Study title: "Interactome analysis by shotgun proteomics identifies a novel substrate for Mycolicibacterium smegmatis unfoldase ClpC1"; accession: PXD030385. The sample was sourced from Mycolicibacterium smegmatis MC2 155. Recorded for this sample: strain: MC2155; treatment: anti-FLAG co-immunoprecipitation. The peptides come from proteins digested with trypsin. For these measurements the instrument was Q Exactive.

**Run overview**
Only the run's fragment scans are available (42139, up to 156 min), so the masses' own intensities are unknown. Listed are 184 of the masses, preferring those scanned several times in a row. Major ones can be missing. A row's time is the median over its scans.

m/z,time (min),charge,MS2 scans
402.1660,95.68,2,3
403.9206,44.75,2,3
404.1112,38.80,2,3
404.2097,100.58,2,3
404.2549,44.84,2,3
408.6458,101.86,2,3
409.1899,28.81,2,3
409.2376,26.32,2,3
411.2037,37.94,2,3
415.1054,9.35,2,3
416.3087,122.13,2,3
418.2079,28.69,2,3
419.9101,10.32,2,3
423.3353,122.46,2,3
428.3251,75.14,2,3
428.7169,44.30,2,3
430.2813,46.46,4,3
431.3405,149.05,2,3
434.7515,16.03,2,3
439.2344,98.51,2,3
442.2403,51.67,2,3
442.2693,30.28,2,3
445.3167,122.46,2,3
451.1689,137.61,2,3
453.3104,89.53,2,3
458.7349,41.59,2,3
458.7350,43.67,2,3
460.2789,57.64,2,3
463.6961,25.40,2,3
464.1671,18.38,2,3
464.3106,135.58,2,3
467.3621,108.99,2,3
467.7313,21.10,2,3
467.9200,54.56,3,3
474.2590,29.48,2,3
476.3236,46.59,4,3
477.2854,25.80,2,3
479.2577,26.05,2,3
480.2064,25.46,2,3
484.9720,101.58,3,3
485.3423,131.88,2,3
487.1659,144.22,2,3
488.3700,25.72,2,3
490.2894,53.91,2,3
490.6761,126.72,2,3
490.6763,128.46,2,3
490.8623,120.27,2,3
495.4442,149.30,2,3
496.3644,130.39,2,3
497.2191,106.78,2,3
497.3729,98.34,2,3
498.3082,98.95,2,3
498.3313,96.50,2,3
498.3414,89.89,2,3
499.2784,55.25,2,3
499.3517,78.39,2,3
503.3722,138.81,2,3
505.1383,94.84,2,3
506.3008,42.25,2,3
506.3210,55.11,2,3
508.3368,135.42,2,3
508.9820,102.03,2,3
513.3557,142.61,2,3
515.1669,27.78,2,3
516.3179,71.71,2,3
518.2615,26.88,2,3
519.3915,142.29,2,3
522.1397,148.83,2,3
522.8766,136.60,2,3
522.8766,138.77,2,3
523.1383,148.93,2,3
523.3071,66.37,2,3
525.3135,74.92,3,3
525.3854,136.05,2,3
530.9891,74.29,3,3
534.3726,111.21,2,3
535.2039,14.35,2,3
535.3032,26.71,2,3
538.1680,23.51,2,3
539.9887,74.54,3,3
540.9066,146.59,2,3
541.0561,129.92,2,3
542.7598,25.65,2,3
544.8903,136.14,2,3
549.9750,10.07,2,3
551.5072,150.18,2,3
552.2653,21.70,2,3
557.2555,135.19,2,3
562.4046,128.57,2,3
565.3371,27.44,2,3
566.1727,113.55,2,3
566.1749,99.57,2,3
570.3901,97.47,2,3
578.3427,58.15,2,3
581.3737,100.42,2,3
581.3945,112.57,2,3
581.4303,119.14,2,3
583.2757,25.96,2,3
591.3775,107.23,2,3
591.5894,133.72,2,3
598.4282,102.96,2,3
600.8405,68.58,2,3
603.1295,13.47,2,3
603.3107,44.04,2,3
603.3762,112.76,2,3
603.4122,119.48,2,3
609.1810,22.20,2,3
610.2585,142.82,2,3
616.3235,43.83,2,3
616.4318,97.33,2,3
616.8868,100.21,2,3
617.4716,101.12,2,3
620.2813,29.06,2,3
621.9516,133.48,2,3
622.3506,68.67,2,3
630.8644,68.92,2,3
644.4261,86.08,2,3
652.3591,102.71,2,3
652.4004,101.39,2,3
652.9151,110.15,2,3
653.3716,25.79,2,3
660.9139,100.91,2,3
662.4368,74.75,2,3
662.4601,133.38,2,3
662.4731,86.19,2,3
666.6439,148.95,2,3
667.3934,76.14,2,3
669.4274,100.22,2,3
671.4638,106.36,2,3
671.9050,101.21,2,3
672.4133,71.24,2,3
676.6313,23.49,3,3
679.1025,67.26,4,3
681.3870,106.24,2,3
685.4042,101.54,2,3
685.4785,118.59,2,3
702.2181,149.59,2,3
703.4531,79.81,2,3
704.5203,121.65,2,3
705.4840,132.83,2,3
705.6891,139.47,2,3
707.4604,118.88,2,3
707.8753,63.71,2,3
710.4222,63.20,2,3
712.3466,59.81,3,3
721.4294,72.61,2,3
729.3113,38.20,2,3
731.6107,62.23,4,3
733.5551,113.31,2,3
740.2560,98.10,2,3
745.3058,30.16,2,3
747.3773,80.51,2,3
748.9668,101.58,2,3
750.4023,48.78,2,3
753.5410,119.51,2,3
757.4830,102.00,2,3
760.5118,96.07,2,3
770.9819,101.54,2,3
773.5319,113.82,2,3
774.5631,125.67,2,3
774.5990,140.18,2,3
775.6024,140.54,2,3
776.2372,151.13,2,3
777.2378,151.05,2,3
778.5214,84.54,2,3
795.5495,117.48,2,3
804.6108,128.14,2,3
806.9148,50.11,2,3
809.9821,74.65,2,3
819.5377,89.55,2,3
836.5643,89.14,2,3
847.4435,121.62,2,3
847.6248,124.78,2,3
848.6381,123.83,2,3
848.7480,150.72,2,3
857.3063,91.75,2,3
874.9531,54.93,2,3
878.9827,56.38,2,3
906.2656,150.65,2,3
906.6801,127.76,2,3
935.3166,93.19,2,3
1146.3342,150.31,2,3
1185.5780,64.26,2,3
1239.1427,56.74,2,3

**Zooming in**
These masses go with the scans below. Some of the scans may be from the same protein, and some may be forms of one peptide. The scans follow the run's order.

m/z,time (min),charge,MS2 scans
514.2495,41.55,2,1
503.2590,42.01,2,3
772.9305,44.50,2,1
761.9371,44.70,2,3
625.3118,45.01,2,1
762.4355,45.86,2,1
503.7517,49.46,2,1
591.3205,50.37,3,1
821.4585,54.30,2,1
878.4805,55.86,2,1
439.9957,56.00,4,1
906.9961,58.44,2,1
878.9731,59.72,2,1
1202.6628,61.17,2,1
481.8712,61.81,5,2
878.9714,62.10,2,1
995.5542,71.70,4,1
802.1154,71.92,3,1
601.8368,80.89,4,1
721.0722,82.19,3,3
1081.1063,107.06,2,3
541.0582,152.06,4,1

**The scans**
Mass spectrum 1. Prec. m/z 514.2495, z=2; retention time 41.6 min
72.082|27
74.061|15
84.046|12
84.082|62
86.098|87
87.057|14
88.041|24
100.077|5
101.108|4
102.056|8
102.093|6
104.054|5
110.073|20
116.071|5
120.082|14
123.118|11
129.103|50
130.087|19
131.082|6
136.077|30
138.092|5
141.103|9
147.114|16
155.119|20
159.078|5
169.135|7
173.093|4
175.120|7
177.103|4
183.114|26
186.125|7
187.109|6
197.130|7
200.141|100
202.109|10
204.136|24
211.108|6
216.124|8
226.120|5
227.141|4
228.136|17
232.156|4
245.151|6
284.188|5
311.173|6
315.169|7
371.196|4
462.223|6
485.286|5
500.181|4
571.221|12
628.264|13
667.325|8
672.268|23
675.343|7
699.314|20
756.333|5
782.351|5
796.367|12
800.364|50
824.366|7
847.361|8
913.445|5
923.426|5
Possible peptides: {"NLTAAAMEGK + a sodium ion in place of a proton (+21.982 Da) (site open)": "high, 90%"}
From: ATP-dependent Clp protease ATP-binding subunit ClpC1 (clpC1, A0R574)
Fragment assignments:
immonium T 74.061
immonium K-17 84.082
immonium L/I 86.098
a1 87.057
immonium K 101.108
immonium M 104.054
y1-18 129.103
y1-17 130.087
y1 147.114
int(TA) 173.093
y2-18 186.125
y2-17 187.109
a2 200.141
y2 204.136
b2-17 211.108
b2 228.136
b3-18 311.173
int(TAAA) 315.169
y7 699.314
y8-18 782.351
a8 796.367
y8 800.364
b8 824.366
y9 913.445

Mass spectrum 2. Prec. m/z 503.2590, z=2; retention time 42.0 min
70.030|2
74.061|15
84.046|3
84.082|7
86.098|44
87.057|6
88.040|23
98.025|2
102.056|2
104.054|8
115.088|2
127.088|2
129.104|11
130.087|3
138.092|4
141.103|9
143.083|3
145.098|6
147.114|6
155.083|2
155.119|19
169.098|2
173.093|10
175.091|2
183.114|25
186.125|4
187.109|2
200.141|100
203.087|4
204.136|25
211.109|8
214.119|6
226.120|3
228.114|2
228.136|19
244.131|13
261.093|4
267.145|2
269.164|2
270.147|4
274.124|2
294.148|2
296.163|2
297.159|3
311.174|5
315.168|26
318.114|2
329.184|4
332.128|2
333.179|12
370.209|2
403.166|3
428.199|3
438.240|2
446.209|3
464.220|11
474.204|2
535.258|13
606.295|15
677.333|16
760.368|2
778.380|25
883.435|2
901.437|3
Compared with scan 1, the neutral mass is about 21.98 Da lighter. Recurring here: scan 1's b2, y1 and y2. Shifted by that mass: scan 1's y7 to 677.333, y8 to 778.380.
Possible peptides: {"NLTAAAMEGK": "very high, 99%"}
From: ATP-dependent Clp protease ATP-binding subunit ClpC1 (clpC1, A0R574)
Fragment assignments:
immonium T 74.061
immonium E-18 84.046
immonium K-17 84.082
immonium L/I 86.098
a1 87.057
immonium E 102.056
immonium M 104.054
int(AA-28) 115.088
y1-18 129.104
y1-17 130.087
int(AA) 143.083
int(TA-28) 145.098
y1 147.114
int(TA-18) 155.083
int(TA) 173.093
int(AM-28) 175.091
y2-18 186.125
y2-17 187.109
a2 200.141
int(AM) 203.087
y2 204.136
b2-17 211.109
int(AAA) 214.119
int(TAA-18) 226.120
b2 228.136
int(TAA) 244.131
int(ME) 261.093
int(AAM) 274.124
b3-18 311.174
y3-18 315.168
int(MEG) 318.114
b3 329.184
int(AME) 332.128
y3 333.179
int(AAME) 403.166
y4-18 446.209
y4 464.220
y5 535.258
y6 606.295
y7 677.333
y8-18 760.368
y8 778.380

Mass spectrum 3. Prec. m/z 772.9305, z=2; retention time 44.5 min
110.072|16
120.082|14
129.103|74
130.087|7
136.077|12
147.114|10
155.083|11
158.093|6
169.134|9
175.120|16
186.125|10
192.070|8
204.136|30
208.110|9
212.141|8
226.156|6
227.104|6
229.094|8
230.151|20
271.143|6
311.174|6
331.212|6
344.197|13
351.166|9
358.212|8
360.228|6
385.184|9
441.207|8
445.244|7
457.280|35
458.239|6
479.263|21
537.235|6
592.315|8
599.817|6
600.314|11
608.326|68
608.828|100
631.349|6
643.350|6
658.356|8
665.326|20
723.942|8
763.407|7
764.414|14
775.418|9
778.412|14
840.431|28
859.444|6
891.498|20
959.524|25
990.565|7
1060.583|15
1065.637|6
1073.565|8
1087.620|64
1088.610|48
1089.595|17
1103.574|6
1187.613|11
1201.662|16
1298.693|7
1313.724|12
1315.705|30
Possible peptides: {"TKNNPVLIGEPGVGK with a sodium ion in place of a proton (+21.982 Da); the site is not settled": "high, 90%"}
From: ATP-dependent Clp protease ATP-binding subunit ClpC1 (clpC1, A0R574)
Fragment assignments:
y1-18 129.103
y1-17 130.087
y1 147.114
y2-18 186.125
y2 204.136
b2-18 212.141
b2 230.151
int(NPV) 311.174
b3 344.197
y4 360.228
y5 457.280
b4 458.239
int(PVLIGE[+21.9819]) 631.349
y13(2+) 658.356
y7 665.326
prec-17(2+) 764.414
y8 778.412
y9 891.498
y10 990.565
y11 1087.620
y12 1201.662
y13 1315.705

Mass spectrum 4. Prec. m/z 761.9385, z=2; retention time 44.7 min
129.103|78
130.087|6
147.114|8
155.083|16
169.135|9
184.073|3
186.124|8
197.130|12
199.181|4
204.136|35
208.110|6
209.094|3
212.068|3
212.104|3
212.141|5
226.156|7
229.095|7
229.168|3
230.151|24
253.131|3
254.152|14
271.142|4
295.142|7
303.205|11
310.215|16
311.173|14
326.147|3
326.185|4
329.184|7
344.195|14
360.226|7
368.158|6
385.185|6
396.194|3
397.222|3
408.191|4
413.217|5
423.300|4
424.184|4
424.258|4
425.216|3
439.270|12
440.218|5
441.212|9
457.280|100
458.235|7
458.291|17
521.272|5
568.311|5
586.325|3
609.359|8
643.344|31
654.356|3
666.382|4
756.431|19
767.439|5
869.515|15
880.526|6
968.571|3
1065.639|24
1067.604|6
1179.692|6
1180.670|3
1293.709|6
Against scan 3, this peptide measures about 21.98 Da lighter. Recurring here: that scan's b2, b3, b4, y1, y2, y4 and y5. Shifted by that mass: that scan's y7 to 643.344, y8 to 756.431, y9 to 869.515, y10 to 968.571, y11 to 1065.639.
Possible peptides: {"TKNNPVLIGEPGVGK": "very high, 99%"}
From: ATP-dependent Clp protease ATP-binding subunit ClpC1 (clpC1, A0R574)
Fragment assignments:
y1-18 129.103
y1-17 130.087
y1 147.114
int(PG) 155.083
int(PV-28) 169.135
y2-18 186.124
int(PV) 197.130
y2 204.136
int(NP) 212.104
b2-18 212.141
int(NN) 229.095
b2 230.151
int(PGV) 254.152
y3 303.205
int(PVL) 310.215
int(NPV) 311.173
int(NNP) 326.147
b3-18 326.185
b3 344.195
y4 360.226
int(PVLI) 423.300
int(NPVL) 424.258
int(NNPV) 425.216
b4-17 441.212
y5 457.280
b4 458.235
y6-18 568.311
y6 586.325
y7 643.344
b6 654.356
y8 756.431
b7 767.439
y9 869.515
b8 880.526
y10 968.571
y11 1065.639
y12 1179.692
y13 1293.709

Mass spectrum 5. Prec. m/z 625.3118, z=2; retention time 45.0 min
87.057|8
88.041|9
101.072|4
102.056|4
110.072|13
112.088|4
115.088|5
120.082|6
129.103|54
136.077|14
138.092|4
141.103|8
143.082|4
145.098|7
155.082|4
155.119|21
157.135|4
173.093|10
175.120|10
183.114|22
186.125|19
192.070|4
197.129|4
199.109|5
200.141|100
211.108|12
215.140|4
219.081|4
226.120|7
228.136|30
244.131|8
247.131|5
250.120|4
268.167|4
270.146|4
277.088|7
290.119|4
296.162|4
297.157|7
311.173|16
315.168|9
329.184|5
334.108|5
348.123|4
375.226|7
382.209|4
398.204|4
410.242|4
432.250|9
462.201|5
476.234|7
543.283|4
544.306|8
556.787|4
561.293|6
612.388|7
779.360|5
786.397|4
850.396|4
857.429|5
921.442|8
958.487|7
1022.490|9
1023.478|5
Relative to scan 2, this peptide measures about 244.11 Da heavier. Recurring here: scan 2's b2 and b3. Moved by the same mass: that scan's y5 to 779.360 (y7 here), y6 to 850.396 (y8 here), y7 to 921.442 (y9 here), y8 to 1022.490 (y10 here).
Possible peptides: {"NLTAAAM[+15.9949]EGKLD": "very high, 99%"}
From: ATP-dependent Clp protease ATP-binding subunit ClpC1 (clpC1, A0R574)
Fragment assignments:
a1 87.057
immonium D 88.041
immonium E 102.056
a2 200.141
b2-17 211.108
int(TAA-18) 226.120
b2 228.136
int(TAA) 244.131
y2 247.131
int(AAM[+15.9949]) 290.119
int(EGK-18) 297.157
b3-18 311.173
int(EGK) 315.168
b3 329.184
int(M[+15.9949]EG) 334.108
int(AM[+15.9949]E) 348.123
y3 375.226
b4-18 382.209
y4 432.250
y5-18 543.283
y5 561.293
y7 779.360
y8 850.396
y9 921.442
y10-64 958.487
y10 1022.490

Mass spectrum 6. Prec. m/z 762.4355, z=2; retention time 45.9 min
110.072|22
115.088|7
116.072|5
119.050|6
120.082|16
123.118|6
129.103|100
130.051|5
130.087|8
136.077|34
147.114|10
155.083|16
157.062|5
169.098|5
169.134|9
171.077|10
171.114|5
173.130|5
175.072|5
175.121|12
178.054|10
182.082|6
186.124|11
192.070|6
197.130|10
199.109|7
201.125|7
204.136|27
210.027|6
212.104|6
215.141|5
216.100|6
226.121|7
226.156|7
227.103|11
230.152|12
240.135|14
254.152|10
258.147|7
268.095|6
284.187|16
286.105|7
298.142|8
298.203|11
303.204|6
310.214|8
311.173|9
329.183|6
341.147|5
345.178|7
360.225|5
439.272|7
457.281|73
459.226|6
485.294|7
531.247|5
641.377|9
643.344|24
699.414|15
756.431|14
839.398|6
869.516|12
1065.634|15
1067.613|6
Compared with scan 4, this peptide measures about 0.99 Da heavier. Shared peaks include that scan's y2, y3, y4, y5, y7, y8, y9 and y11. Moved by the same mass: that scan's b4 to 459.226.
Possible peptides: {"TKN[+0.9840]NPVLIGEPGVGK": "high, 85%"}
From: ATP-dependent Clp protease ATP-binding subunit ClpC1 (clpC1, A0R574)
Fragment assignments:
y1-18 129.103
y1-17 130.087
y1 147.114
y2-18 186.124
y2 204.136
b2 230.152
int(PGV) 254.152
y3 303.204
int(PVL) 310.214
int(NPV) 311.173
int(GEPG) 341.147
b3 345.178
y4 360.225
y5 457.281
b4 459.226
y7 643.344
y8 756.431
y9 869.516
y11 1065.634

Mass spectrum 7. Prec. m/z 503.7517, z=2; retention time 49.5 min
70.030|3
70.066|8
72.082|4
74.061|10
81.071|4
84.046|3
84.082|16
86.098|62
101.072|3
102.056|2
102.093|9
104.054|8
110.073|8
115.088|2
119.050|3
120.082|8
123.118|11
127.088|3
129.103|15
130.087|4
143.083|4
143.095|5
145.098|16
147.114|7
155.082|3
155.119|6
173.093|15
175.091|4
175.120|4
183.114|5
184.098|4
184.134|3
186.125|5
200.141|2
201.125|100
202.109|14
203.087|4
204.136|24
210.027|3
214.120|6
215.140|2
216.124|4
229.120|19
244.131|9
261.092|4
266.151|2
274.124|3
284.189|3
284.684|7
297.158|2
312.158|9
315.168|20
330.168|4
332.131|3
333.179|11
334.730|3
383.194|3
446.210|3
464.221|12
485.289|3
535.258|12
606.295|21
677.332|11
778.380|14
Against scan 2, the neutral mass is about 0.99 Da heavier. Shared peaks include scan 2's y1, y2, y3, y4, y5, y6, y7 and y8. Shifted by that mass: scan 2's b2 to 229.120, b3 to 330.168.
Possible peptides: {"N[+0.9840]LTAAAMEGK": "very high, 98%"}
From: ATP-dependent Clp protease ATP-binding subunit ClpC1 (clpC1, A0R574)
Fragment assignments:
immonium T 74.061
immonium E-18 84.046
immonium K-17 84.082
immonium L/I 86.098
immonium E 102.056
immonium M 104.054
int(AA-28) 115.088
y1-18 129.103
y1-17 130.087
int(AA) 143.083
int(TA-28) 145.098
y1 147.114
int(TA-18) 155.082
int(TA) 173.093
int(AM-28) 175.091
y2-18 186.125
a2 201.125
int(AM) 203.087
y2 204.136
int(AAA) 214.120
int(LT) 215.140
b2 229.120
int(TAA) 244.131
int(ME) 261.092
int(AAM) 274.124
b3-18 312.158
y3-18 315.168
b3 330.168
int(AME) 332.131
y3 333.179
b4-18 383.194
y4-18 446.210
y4 464.221
y5 535.258
y6 606.295
y7 677.332
y8 778.380

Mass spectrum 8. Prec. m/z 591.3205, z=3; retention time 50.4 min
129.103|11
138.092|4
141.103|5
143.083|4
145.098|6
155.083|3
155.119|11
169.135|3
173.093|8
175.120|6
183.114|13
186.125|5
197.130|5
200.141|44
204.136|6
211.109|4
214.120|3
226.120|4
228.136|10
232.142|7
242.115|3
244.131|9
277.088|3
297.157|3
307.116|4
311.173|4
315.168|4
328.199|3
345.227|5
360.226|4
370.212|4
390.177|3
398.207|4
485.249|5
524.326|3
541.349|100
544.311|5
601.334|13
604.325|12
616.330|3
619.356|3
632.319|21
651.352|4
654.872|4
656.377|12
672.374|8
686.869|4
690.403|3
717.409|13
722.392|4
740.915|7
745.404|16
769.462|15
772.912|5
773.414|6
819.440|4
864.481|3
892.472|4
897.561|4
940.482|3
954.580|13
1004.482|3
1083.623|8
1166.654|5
Against scan 5, the neutral mass is about 522.33 Da heavier. Recurring here: scan 5's b2. Shifted by that mass: that scan's y2 to 769.462 (y7 here), y3 to 897.561 (y8 here), y4 to 954.580 (y9 here), y5 to 1083.623 (y10 here).
Possible peptides: {"NLTAAAM[+15.9949]EGKLDPVIGR": "very high, 99%"}
From: ATP-dependent Clp protease ATP-binding subunit ClpC1 (clpC1, A0R574)
Fragment assignments:
int(AA) 143.083
int(TA-28) 145.098
int(TA-18) 155.083
int(PV-28) 169.135
int(TA) 173.093
y1 175.120
int(GK) 186.125
int(PV) 197.130
a2 200.141
b2-17 211.109
int(AAA) 214.120
int(TAA-18) 226.120
b2 228.136
y2 232.142
int(TAA) 244.131
int(M[+15.9949]E) 277.088
int(EGK-18) 297.157
b3-18 311.173
int(EGK) 315.168
y3-17 328.199
y3 345.227
y5-17 524.326
y5 541.349
y12-64(2+) 619.356
y12(2+) 651.352
y13-64(2+) 654.872
y6 656.377
y13(2+) 686.869
y14(2+) 722.392
y15-64(2+) 740.915
y7 769.462
y15(2+) 772.912
y15(2+) 13C 773.414
y8 897.561
y9 954.580
y10 1083.623
y11-64 1166.654

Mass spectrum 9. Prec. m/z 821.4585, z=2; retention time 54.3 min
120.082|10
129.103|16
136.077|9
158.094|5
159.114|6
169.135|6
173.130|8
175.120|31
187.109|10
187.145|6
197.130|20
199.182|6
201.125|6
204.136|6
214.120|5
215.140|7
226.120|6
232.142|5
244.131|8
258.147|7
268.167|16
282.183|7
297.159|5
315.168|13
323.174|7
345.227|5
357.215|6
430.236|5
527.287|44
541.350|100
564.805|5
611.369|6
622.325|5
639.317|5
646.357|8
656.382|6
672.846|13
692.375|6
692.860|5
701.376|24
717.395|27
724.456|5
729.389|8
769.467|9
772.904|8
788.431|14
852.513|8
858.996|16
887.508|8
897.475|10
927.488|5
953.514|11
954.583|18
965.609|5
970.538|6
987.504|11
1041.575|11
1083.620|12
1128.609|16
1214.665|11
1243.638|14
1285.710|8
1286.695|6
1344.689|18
Compared with scan 8, the neutral mass is about 130.04 Da lighter. The peaks in common include that scan's y1, y2, y3, y5, y6, y7, y9 and y10.
Possible peptides: {"LTAAAMEGKLDPVIGR": "very high, 99%"}
From: ATP-dependent Clp protease ATP-binding subunit ClpC1 (clpC1, A0R574)
Fragment assignments:
y1-17 158.094
y1 175.120
a2 187.145
b2-18 197.130
int(AAA) 214.120
b2 215.140
int(TAA-18) 226.120
y2 232.142
int(TAA) 244.131
b3-18 268.167
int(EGK-18) 297.159
int(EGK) 315.168
y3 345.227
b4 357.215
y5 541.350
y6 656.382
y7 769.467
y9 954.583
y10 1083.620
y11 1214.665
y12 1285.710

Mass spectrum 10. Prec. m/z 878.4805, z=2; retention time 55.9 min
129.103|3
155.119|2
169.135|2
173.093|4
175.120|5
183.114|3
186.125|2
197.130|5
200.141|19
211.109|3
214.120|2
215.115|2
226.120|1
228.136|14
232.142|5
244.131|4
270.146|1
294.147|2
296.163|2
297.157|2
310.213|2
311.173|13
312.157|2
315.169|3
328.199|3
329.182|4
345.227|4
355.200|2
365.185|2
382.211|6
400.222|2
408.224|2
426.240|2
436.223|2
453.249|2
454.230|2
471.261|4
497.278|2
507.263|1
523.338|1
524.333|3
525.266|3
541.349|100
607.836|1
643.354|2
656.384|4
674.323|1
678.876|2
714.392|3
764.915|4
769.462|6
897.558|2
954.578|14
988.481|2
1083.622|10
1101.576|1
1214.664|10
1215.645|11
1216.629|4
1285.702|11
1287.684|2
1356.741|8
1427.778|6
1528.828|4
Relative to scan 8, this peptide measures about 15.99 Da lighter. Shared peaks include that scan's y1, y2, y3, y5, y7, y8, y9 and y10. Shifted by that mass, divided by the ion's charge: that scan's y12(2+) to 643.354, y13(2+) to 678.876, y14(2+) to 714.392, y15(2+) to 764.915.
Possible peptides: {"NLTAAAMEGKLDPVIGR": "very high, 99%"}
From: ATP-dependent Clp protease ATP-binding subunit ClpC1 (clpC1, A0R574)
Fragment assignments:
int(PV-28) 169.135
int(TA) 173.093
y1 175.120
int(GK) 186.125
int(PV) 197.130
a2 200.141
b2-17 211.109
int(AAA) 214.120
y2-17 215.115
int(TAA-18) 226.120
b2 228.136
y2 232.142
int(TAA) 244.131
int(EGK-18) 297.157
int(PVI) 310.213
b3-18 311.173
b3-17 312.157
int(EGK) 315.169
y3-17 328.199
b3 329.182
y3 345.227
b4-18 382.211
b4 400.222
b5-18 453.249
b5-17 454.230
b5 471.261
b6-17 525.266
y5 541.349
y11(2+) 607.836
y12(2+) 643.354
y13(2+) 678.876
y14(2+) 714.392
y15(2+) 764.915
y7 769.462
y8 897.558
y9 954.578
y10 1083.622
y11 1214.664
y12 1285.702
y13 1356.741
y14 1427.778
y15 1528.828

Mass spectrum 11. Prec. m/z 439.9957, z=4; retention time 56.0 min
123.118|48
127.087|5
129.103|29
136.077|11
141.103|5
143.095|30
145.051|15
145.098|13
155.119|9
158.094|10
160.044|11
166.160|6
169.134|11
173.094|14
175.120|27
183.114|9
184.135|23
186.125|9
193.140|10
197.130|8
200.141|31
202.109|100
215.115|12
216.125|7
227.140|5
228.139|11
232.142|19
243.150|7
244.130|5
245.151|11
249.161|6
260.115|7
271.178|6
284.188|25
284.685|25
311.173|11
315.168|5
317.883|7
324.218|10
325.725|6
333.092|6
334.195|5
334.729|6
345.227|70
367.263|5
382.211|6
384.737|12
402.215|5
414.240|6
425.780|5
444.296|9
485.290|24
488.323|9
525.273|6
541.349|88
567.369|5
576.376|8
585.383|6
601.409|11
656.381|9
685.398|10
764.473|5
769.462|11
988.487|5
Possible peptides: {"NLTAAAMEGKLDPVIGR as its M+1 isotope": "high, 90%"}
From: ATP-dependent Clp protease ATP-binding subunit ClpC1 (clpC1, A0R574)
Fragment assignments:
y1-17 158.094
y1 175.120
a2 200.141
y2-17 215.115
b2 228.139
y2 232.142
int(TAA) 244.130
y5(2+) 271.178
b3-18 311.173
int(EGK) 315.168
y3 345.227
b4-18 382.211
int(GKLD) 414.240
y4 444.296
b6-17 525.273
y5 541.349
y6 656.381
y7 769.462

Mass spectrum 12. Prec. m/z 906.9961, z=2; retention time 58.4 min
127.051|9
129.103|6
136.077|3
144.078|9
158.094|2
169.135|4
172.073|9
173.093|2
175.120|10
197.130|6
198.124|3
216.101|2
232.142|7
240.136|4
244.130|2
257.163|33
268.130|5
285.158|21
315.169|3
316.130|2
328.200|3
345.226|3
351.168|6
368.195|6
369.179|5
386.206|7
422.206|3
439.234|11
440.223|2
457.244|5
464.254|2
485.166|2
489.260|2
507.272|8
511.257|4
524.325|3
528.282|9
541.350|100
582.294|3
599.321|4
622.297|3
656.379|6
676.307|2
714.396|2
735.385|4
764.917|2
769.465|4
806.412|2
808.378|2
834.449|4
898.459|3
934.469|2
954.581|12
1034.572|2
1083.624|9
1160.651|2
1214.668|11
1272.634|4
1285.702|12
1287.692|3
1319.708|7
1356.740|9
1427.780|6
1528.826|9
Relative to scan 10, this peptide measures about 57.03 Da heavier. The peaks in common include that scan's y10, y11, y12, y13, y14, y14(2+), y15 and y15(2+). Shifted by that mass: that scan's b3 to 386.206, b4 to 457.244, b5 to 528.282.
Possible peptides: {"[+57.0215]-NLTAAAMEGKLDPVIGR": "high, 85%"}
From: ATP-dependent Clp protease ATP-binding subunit ClpC1 (clpC1, A0R574)
Fragment assignments:
a1 144.078
y1-17 158.094
int(PV-28) 169.135
b1 172.073
int(TA) 173.093
y1 175.120
int(PV) 197.130
y2 232.142
int(TAA) 244.130
a2 257.163
b2-17 268.130
b2 285.158
int(EGK) 315.169
y3-17 328.200
y3 345.226
b3-18 368.195
b3-17 369.179
b3 386.206
b4-18 439.234
b4 457.244
b5-17 511.257
y5-17 524.325
b5 528.282
y5 541.350
b6-17 582.294
b6 599.321
y6 656.379
y14(2+) 714.396
y15(2+) 764.917
y7 769.465
y9 954.581
y10 1083.624
y11 1214.668
b12 1272.634
y12 1285.702
y13 1356.740
y14 1427.780
y15 1528.826

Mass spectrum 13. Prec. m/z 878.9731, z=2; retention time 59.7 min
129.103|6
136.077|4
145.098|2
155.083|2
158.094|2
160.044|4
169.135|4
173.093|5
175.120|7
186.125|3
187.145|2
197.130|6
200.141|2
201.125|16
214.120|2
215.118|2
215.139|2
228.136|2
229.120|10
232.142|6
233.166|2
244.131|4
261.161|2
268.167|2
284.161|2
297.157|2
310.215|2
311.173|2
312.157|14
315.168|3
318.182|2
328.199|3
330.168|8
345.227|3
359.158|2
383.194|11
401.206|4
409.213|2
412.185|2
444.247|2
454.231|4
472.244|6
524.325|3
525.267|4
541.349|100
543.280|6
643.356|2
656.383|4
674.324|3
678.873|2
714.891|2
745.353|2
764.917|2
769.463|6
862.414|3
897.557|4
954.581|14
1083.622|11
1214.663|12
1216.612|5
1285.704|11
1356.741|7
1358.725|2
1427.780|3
Relative to scan 10, this peptide measures about 0.99 Da heavier. The peaks in common include scan 10's y10, y11, y12, y12(2+), y13, y13(2+), y14 and y15(2+). Moved by the same mass: that scan's b2 to 229.120, b3 to 330.168, b4 to 401.206, b5 to 472.244.
Possible peptides: {"N[+0.9840]LTAAAMEGKLDPVIGR": "very high, 99%"}
From: ATP-dependent Clp protease ATP-binding subunit ClpC1 (clpC1, A0R574)
Fragment assignments:
int(TA-28) 145.098
int(TA-18) 155.083
y1-17 158.094
int(PV-28) 169.135
int(TA) 173.093
y1 175.120
int(GK) 186.125
int(LT-28) 187.145
int(PV) 197.130
a2 201.125
int(AAA) 214.120
y2-17 215.118
int(LT) 215.139
b2 229.120
y2 232.142
int(TAA) 244.131
int(EGK-18) 297.157
int(PVI) 310.215
b3-18 312.157
int(EGK) 315.168
y3-17 328.199
b3 330.168
y3 345.227
b4-18 383.194
b4 401.206
a5 444.247
b5-18 454.231
b5 472.244
y5-17 524.325
b6-18 525.267
y5 541.349
b6 543.280
y12(2+) 643.356
y6 656.383
b7 674.324
y13(2+) 678.873
y15(2+) 764.917
y7 769.463
y8 897.557
y9 954.581
y10 1083.622
y11 1214.663
y12 1285.704
y13 1356.741
y14 1427.780

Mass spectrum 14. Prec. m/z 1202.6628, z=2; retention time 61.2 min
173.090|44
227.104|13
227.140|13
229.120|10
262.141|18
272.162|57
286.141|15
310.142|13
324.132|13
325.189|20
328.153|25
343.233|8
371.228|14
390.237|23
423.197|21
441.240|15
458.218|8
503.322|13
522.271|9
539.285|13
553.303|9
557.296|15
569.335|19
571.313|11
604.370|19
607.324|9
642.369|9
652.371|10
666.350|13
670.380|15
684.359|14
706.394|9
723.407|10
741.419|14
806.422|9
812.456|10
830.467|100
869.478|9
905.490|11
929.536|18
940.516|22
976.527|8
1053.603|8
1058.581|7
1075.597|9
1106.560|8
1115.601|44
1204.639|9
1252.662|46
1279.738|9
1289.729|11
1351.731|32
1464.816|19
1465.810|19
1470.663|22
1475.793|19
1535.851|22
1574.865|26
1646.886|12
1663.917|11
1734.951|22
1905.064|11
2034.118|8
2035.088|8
Possible peptides: {"TAVVEGLAQAIVHGEVPETLKDK": "very high, 99%"}
From: ATP-dependent Clp protease ATP-binding subunit ClpC1 (clpC1, A0R574)
Fragment assignments:
int(PE) 227.104
int(VE) 229.120
y2 262.141
b3 272.162
int(VEG) 286.141
int(PET-18) 310.142
int(HGE) 324.132
int(PET) 328.153
a4 343.233
b4 371.228
y3 390.237
int(PETL) 441.240
y4 503.322
b6-18 539.285
b6 557.296
int(PETLK) 569.335
y5 604.370
b7-18 652.371
b7 670.380
int(PETLKD) 684.359
b8-18 723.407
b8 741.419
y7-18 812.456
y7 830.467
b9 869.478
y8 929.536
b10 940.516
b11 1053.603
y9 1058.581
y10 1115.601
y11 1252.662
b13 1289.729
y12 1351.731
y13 1464.816
y13 13C 1465.810
b15 1475.793
y14 1535.851
b16 1574.865
y15-17 1646.886
y15 1663.917
y16 1734.951
y18 1905.064

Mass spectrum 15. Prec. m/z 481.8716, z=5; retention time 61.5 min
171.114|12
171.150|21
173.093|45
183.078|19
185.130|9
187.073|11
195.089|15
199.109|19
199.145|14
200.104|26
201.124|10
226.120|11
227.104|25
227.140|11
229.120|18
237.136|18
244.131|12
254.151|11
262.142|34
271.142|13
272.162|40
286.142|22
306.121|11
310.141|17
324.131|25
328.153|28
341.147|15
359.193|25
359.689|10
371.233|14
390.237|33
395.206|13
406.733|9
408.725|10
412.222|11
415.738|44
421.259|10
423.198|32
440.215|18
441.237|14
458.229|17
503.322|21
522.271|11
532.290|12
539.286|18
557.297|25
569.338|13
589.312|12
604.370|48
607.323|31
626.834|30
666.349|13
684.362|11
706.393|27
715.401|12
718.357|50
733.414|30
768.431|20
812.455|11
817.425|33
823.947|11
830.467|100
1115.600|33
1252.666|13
Possible peptides: {"TAVVEGLAQAIVHGEVPETLKDK as its M+1 isotope": "very high, 99%"}
From: ATP-dependent Clp protease ATP-binding subunit ClpC1 (clpC1, A0R574)
Fragment assignments:
int(AV) 171.114
int(VV-28) 171.150
b2 173.093
int(LA) 185.130
int(EG) 187.073
int(HG) 195.089
int(PE-28) 199.109
int(VV) 199.145
int(AQ) 200.104
int(VE-28) 201.124
int(PE) 227.104
int(VE) 229.120
int(VH) 237.136
y2-18 244.131
b3-18 254.151
y2 262.142
int(AQA) 271.142
b3 272.162
int(VEG) 286.142
int(HGE-18) 306.121
int(PET-18) 310.141
int(HGE) 324.131
int(PET) 328.153
b4 371.233
y3 390.237
y7-18(2+) 406.733
y7(2+) 415.738
int(AIVH) 421.259
int(VHGE) 423.198
int(PETL) 441.237
y4 503.322
b6-18 539.286
b6 557.297
int(PETLK) 569.338
y5 604.370
y11(2+) 626.834
int(PETLKD) 684.362
y6-18 715.401
y6 733.414
y14(2+) 768.431
y7-18 812.455
y15-17(2+) 823.947
y7 830.467
y10 1115.600
y11 1252.666

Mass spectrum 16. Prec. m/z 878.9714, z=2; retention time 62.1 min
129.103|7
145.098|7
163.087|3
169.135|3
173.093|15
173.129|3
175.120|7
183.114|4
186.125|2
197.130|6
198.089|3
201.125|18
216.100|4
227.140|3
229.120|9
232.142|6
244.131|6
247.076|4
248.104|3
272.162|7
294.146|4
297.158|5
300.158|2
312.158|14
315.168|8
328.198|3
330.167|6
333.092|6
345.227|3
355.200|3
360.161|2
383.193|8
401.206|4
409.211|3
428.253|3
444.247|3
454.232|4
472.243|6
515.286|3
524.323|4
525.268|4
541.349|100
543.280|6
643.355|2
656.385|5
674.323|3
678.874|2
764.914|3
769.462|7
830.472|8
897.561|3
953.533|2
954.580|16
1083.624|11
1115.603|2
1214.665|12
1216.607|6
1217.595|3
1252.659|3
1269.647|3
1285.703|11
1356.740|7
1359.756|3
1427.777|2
Same precursor as scan 13, but 2 min later. Recurring here: scan 13's y10, y11, y12, y12(2+), y13, y13(2+), y14 and y15(2+).
Possible peptides: {"N[+0.9840]LTAAAMEGKLDPVIGR": "very high, 99%"}
From: ATP-dependent Clp protease ATP-binding subunit ClpC1 (clpC1, A0R574)
Fragment assignments:
int(TA-28) 145.098
int(PV-28) 169.135
int(TA) 173.093
y1 175.120
int(GK) 186.125
int(PV) 197.130
a2 201.125
b2 229.120
y2 232.142
int(TAA) 244.131
int(EGK-18) 297.158
b3-18 312.158
int(EGK) 315.168
y3-17 328.198
b3 330.167
y3 345.227
b4-18 383.193
b4 401.206
int(EGKL) 428.253
a5 444.247
b5-18 454.232
b5 472.243
a6 515.286
y5-17 524.323
b6-18 525.268
y5 541.349
b6 543.280
y12(2+) 643.355
b7 674.323
y13(2+) 678.874
y15(2+) 764.914
y7 769.462
y8 897.561
y9 954.580
y10 1083.624
y11 1214.665
b12 1216.607
y12 1285.703
y13 1356.740
y14 1427.777

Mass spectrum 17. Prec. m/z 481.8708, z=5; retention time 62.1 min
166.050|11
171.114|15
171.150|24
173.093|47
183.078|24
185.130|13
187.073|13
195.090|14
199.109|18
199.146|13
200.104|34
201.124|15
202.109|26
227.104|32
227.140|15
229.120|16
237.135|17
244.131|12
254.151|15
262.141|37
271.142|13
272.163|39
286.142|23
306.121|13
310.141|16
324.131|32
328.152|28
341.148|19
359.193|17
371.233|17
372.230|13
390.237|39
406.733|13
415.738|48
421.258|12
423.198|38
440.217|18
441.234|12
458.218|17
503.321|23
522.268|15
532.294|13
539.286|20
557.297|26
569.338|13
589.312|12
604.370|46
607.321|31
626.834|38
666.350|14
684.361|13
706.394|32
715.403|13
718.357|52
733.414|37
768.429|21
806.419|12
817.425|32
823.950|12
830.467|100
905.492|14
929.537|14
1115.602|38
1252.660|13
Possible peptides: {"TAVVEGLAQAIVHGEVPETLKDK as its M+1 isotope": "very high, 99%"}
From: ATP-dependent Clp protease ATP-binding subunit ClpC1 (clpC1, A0R574)
Fragment assignments:
int(AV) 171.114
int(VV-28) 171.150
b2 173.093
int(LA) 185.130
int(EG) 187.073
int(HG) 195.090
int(PE-28) 199.109
int(VV) 199.146
int(AQ) 200.104
int(VE-28) 201.124
int(PE) 227.104
int(VE) 229.120
int(VH) 237.135
y2-18 244.131
b3-18 254.151
y2 262.141
int(AQA) 271.142
b3 272.163
int(VEG) 286.142
int(HGE-18) 306.121
int(PET-18) 310.141
int(HGE) 324.131
int(PET) 328.152
b4 371.233
y3-18 372.230
y3 390.237
y7-18(2+) 406.733
y7(2+) 415.738
int(AIVH) 421.258
int(VHGE) 423.198
int(PETL) 441.234
y4 503.321
b6-18 539.286
b6 557.297
y5 604.370
y11(2+) 626.834
int(PETLKD) 684.361
y6-18 715.403
y6 733.414
y14(2+) 768.429
y15-17(2+) 823.950
y7 830.467
y8 929.537
y10 1115.602
y11 1252.660

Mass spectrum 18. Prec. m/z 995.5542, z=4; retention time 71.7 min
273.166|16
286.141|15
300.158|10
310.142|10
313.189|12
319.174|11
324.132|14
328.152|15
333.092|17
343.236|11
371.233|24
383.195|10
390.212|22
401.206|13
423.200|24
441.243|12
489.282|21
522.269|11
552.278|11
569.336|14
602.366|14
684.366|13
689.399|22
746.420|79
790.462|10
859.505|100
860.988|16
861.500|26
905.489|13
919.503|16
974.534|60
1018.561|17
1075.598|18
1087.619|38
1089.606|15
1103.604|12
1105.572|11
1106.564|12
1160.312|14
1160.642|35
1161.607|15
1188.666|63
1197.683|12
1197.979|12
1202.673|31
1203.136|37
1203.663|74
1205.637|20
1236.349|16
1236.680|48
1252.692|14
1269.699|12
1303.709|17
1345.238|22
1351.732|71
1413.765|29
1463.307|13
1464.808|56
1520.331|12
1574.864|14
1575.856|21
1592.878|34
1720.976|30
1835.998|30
Possible peptides: {"TAVVEGLAQAIVHGEVPETLKDKQLYTLDLGSLVAGSR as its M+1 isotope": "very high, 98%"}
From: ATP-dependent Clp protease ATP-binding subunit ClpC1 (clpC1, A0R574)
Fragment assignments:
int(VEG) 286.141
int(EGL) 300.158
int(PET-18) 310.142
int(LAQ) 313.189
y3 319.174
int(HGE) 324.132
int(PET) 328.152
a4 343.236
b4 371.233
int(GEVP) 383.195
y4 390.212
int(VHGE) 423.200
y5 489.282
int(PETLK) 569.336
y6 602.366
int(PETLKD) 684.366
y7 689.399
y8 746.420
y9 859.505
y16(2+) 860.988
y10 974.534
y11 1087.619
y31(3+) 1103.604
y33(3+) 1160.312
y33(3+) 13C 1160.642
y12 1188.666
y22(2+) 1202.673
y35(3+) 1236.349
y35(3+) 13C 1236.680
y25(2+) 1345.238
y13 1351.732
y26(2+) 1413.765
y27(2+) 1463.307
y14 1464.808
b16 1574.864
y15-17 1575.856
y15 1592.878
y16 1720.976
y17 1835.998

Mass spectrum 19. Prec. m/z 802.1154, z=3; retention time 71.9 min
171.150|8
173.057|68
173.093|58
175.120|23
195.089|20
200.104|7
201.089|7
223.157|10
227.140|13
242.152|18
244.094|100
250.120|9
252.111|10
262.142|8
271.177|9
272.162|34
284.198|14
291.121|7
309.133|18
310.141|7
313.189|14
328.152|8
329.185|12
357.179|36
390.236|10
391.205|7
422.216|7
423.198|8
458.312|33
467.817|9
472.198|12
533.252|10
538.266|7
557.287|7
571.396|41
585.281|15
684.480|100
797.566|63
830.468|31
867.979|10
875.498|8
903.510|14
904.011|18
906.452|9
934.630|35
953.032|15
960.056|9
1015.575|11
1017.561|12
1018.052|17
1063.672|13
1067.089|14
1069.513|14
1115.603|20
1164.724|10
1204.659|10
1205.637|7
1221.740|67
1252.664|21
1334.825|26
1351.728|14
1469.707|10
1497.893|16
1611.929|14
Same neutral mass as scan 14, in a different charge state, but 11 min later. The peaks in common include that scan's b3, y2, y3, y7, y10, y11 and y12.
Possible peptides: {"TAVVEGLAQAIVHGEVPETLKDK": "very high, 99%"}
From: ATP-dependent Clp protease ATP-binding subunit ClpC1 (clpC1, A0R574)
Fragment assignments:
b2 173.093
y2 262.142
b3 272.162
y3 390.236
y7 830.468
y16(2+) 867.979
y18(2+) 953.032
y19(2+) 1017.561
y20(2+) 1067.089
y10 1115.603
y11 1252.664
y12 1351.728

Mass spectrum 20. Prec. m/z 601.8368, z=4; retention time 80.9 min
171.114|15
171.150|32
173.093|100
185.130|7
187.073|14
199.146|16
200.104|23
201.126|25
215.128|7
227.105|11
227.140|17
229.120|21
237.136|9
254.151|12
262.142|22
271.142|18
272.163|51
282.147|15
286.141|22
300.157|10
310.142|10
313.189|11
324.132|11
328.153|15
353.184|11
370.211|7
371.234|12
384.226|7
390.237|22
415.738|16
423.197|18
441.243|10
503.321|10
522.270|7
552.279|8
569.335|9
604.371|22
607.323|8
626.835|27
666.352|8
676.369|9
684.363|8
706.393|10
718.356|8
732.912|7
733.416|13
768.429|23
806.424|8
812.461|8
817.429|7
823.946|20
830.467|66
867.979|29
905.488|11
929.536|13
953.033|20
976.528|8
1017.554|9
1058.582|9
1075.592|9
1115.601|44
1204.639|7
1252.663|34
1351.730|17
The same neutral mass as scan 19, at another charge, but 9 min later. The peaks in common include that scan's y3, y7, y10, y11, y12, y16(2+), y18(2+) and y19(2+).
Possible peptides: {"TAVVEGLAQAIVHGEVPETLKDK": "very high, 99%"}
From: ATP-dependent Clp protease ATP-binding subunit ClpC1 (clpC1, A0R574)
Fragment assignments:
int(AV) 171.114
int(VV-28) 171.150
b2 173.093
int(LA) 185.130
int(EG) 187.073
int(VV) 199.146
int(AQ) 200.104
int(VE-28) 201.126
int(PE) 227.105
int(VE) 229.120
int(VH) 237.136
b3-18 254.151
y2 262.142
int(AQA) 271.142
b3 272.163
int(EGL-18) 282.147
int(VEG) 286.141
int(EGL) 300.157
int(PET-18) 310.142
int(LAQ) 313.189
int(HGE) 324.132
int(PET) 328.153
int(GLAQ) 370.211
b4 371.234
int(LAQA) 384.226
y3 390.237
y7(2+) 415.738
y4 503.321
int(PETLK) 569.335
y5 604.371
y11(2+) 626.835
y12(2+) 676.369
int(PETLKD) 684.363
y13(2+) 732.912
y6 733.416
y14(2+) 768.429
y7-18 812.461
y15-17(2+) 823.946
y7 830.467
y16(2+) 867.979
y8 929.536
y18(2+) 953.033
y19(2+) 1017.554
y9 1058.582
y10 1115.601
y11 1252.663
y12 1351.730

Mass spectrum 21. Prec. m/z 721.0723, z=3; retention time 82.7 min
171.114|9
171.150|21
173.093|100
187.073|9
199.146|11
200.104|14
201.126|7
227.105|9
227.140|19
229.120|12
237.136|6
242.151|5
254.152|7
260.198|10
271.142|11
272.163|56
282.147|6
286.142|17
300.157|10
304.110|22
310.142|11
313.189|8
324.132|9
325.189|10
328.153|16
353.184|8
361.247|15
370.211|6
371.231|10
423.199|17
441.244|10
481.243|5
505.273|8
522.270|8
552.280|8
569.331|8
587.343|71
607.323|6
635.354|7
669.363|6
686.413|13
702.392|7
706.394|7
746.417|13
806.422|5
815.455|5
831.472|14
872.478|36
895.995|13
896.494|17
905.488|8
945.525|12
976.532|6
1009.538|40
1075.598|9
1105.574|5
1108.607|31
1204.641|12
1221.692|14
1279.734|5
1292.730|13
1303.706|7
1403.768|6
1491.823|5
Compared with scan 14, this peptide measures about 243.12 Da lighter. Recurring here: that scan's b3 and b4. Shifted by that mass: scan 14's y4 to 260.198 (y2 here), y5 to 361.247 (y3 here), y7 to 587.343 (y5 here), y8 to 686.413 (y6 here), y9 to 815.455 (y7 here).
Possible peptides: {"TAVVEGLAQAIVHGEVPETLK": "very high, 99%"}
From: ATP-dependent Clp protease ATP-binding subunit ClpC1 (clpC1, A0R574)
Fragment assignments:
int(AV) 171.114
int(VV-28) 171.150
b2 173.093
int(EG) 187.073
int(VV) 199.146
int(AQ) 200.104
int(VE-28) 201.126
int(PE) 227.105
int(VE) 229.120
y4-17(2+) 237.136
int(GLA) 242.151
b3-18 254.152
y2 260.198
int(AQA) 271.142
b3 272.163
int(EGL-18) 282.147
int(VEG) 286.142
int(EGL) 300.157
int(PET-18) 310.142
int(LAQ) 313.189
int(HGE) 324.132
int(PET) 328.153
y3 361.247
int(GLAQ) 370.211
b4 371.231
int(VHGE) 423.199
y9(2+) 505.273
y5-18 569.331
y5 587.343
y6 686.413
y14(2+) 746.417
y7 815.455
y16(2+) 831.472
y8 872.478
y17(2+) 895.995
y17(2+) 13C 896.494
y18(2+) 945.525
y9 1009.538
y10 1108.607
y11 1221.692
y12 1292.730
y13-17 1403.768
y14 1491.823

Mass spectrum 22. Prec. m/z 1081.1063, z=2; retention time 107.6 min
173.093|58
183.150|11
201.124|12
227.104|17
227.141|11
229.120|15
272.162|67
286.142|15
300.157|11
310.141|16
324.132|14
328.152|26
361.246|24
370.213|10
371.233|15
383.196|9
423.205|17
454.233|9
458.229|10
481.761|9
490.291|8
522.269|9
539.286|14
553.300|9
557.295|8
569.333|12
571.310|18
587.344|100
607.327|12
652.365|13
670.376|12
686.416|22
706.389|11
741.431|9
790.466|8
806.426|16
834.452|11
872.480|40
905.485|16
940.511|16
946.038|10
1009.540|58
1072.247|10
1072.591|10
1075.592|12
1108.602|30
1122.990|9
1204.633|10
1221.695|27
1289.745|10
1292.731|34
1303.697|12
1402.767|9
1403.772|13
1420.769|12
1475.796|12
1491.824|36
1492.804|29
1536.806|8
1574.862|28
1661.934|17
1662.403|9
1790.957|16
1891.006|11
Same neutral mass as scan 21, in a different charge state, but 25 min later. Shared peaks include that scan's y5, y6, y8, y9, y10, y11, y12 and y14.
Possible peptides: {"TAVVEGLAQAIVHGEVPETLK": "very high, 99%"}
From: ATP-dependent Clp protease ATP-binding subunit ClpC1 (clpC1, A0R574)
Fragment assignments:
b2 173.093
int(VE-28) 201.124
int(PE) 227.104
int(VE) 229.120
b3 272.162
int(VEG) 286.142
int(EGL) 300.157
int(PET-18) 310.141
int(HGE) 324.132
int(PET) 328.152
y3 361.246
int(GLAQ) 370.213
b4 371.233
int(GEVP) 383.196
y4 490.291
b6-18 539.286
b6 557.295
y5-18 569.333
y5 587.344
b7-18 652.365
b7 670.376
y6 686.416
y8 872.480
b10 940.511
y9 1009.540
prec-17(2+) 1072.591
y10 1108.602
y11 1221.695
b13 1289.745
y12 1292.731
y13-18 1402.767
y13-17 1403.772
b15 1475.796
y14 1491.824
b16 1574.862
y16 1661.934
y17 1790.957

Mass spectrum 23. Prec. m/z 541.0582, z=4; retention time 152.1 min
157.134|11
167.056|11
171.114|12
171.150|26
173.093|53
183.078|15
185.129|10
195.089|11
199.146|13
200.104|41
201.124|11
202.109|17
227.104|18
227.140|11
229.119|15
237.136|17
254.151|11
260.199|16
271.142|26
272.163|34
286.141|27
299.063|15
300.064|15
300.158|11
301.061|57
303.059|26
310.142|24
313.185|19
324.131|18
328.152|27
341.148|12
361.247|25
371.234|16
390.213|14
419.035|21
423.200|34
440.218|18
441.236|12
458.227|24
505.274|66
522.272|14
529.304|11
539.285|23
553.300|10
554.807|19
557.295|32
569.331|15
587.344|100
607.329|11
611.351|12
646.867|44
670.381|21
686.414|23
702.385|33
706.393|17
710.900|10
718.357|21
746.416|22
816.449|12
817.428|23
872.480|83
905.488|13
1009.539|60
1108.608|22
Same neutral mass as scan 22, at another charge, but 44 min later. Recurring here: that scan's b6, b7, y3, y5, y6, y8, y9 and y10.
Possible peptides: {"TAVVEGLAQAIVHGEVPETLK": "very high, 99%"}
From: ATP-dependent Clp protease ATP-binding subunit ClpC1 (clpC1, A0R574)
Fragment assignments:
int(LA-28) 157.134
int(AV) 171.114
int(VV-28) 171.150
b2 173.093
int(LA) 185.129
int(HG) 195.089
int(VV) 199.146
int(AQ) 200.104
int(VE-28) 201.124
int(PE) 227.104
int(VE) 229.119
y4-17(2+) 237.136
b3-18 254.151
y2 260.199
int(AQA) 271.142
b3 272.163
int(VEG) 286.141
int(EGL) 300.158
int(PET-18) 310.142
int(HGE) 324.131
int(PET) 328.152
y3 361.247
b4 371.234
int(VHGE) 423.200
int(PETL) 441.236
y9(2+) 505.274
a6 529.304
b6-18 539.285
y10(2+) 554.807
b6 557.295
y5-18 569.331
y5 587.344
y11(2+) 611.351
y12(2+) 646.867
b7 670.381
y6 686.414
y13-17(2+) 702.385
y13(2+) 710.900
y14(2+) 746.416
y8 872.480
y9 1009.539
y10 1108.608

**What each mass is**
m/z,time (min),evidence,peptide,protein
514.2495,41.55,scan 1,NLTAAAMEGK + a sodium ion in place of a proton (+21.982 Da) (site open),clpC1
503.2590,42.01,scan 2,NLTAAAMEGK,clpC1
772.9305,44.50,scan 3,TKNNPVLIGEPGVGK + a sodium ion in place of a proton (+21.982 Da) (site open),clpC1
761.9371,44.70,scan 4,TKNNPVLIGEPGVGK,clpC1
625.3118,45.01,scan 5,NLTAAAM[+15.9949]EGKLD,clpC1
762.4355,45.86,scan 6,TKN[+0.9840]NPVLIGEPGVGK,clpC1
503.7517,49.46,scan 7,N[+0.9840]LTAAAMEGK,clpC1
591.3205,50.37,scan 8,NLTAAAM[+15.9949]EGKLDPVIGR,clpC1
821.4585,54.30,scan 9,LTAAAMEGKLDPVIGR,clpC1
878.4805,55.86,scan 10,NLTAAAMEGKLDPVIGR,clpC1
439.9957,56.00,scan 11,NLTAAAMEGKLDPVIGR as its M+1 isotope,clpC1
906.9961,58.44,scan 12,[+57.0215]-NLTAAAMEGKLDPVIGR,clpC1
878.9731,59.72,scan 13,N[+0.9840]LTAAAMEGKLDPVIGR,clpC1
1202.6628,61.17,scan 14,TAVVEGLAQAIVHGEVPETLKDK,clpC1
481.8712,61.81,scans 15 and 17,TAVVEGLAQAIVHGEVPETLKDK as its M+1 isotope,clpC1
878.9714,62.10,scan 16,N[+0.9840]LTAAAMEGKLDPVIGR,clpC1
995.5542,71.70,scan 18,TAVVEGLAQAIVHGEVPETLKDKQLYTLDLGSLVAGSR as its M+1 isotope,clpC1
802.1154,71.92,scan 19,TAVVEGLAQAIVHGEVPETLKDK,clpC1
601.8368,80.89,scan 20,TAVVEGLAQAIVHGEVPETLKDK,clpC1
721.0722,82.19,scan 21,TAVVEGLAQAIVHGEVPETLK,clpC1
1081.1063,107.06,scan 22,TAVVEGLAQAIVHGEVPETLK,clpC1
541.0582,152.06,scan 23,TAVVEGLAQAIVHGEVPETLK,clpC1

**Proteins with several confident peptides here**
- Scans 1, 2, 3, 4, 5, 6, 7, 8, 9, 10, 11, 12, 13, 14, 15, 16, 17, 18, 19, 20, 21, 22 and 23: 8 peptides of ATP-dependent Clp protease ATP-binding subunit ClpC1 (clpC1, A0R574). These scans cover residues 177-193 and 208-260 of its 848 residues.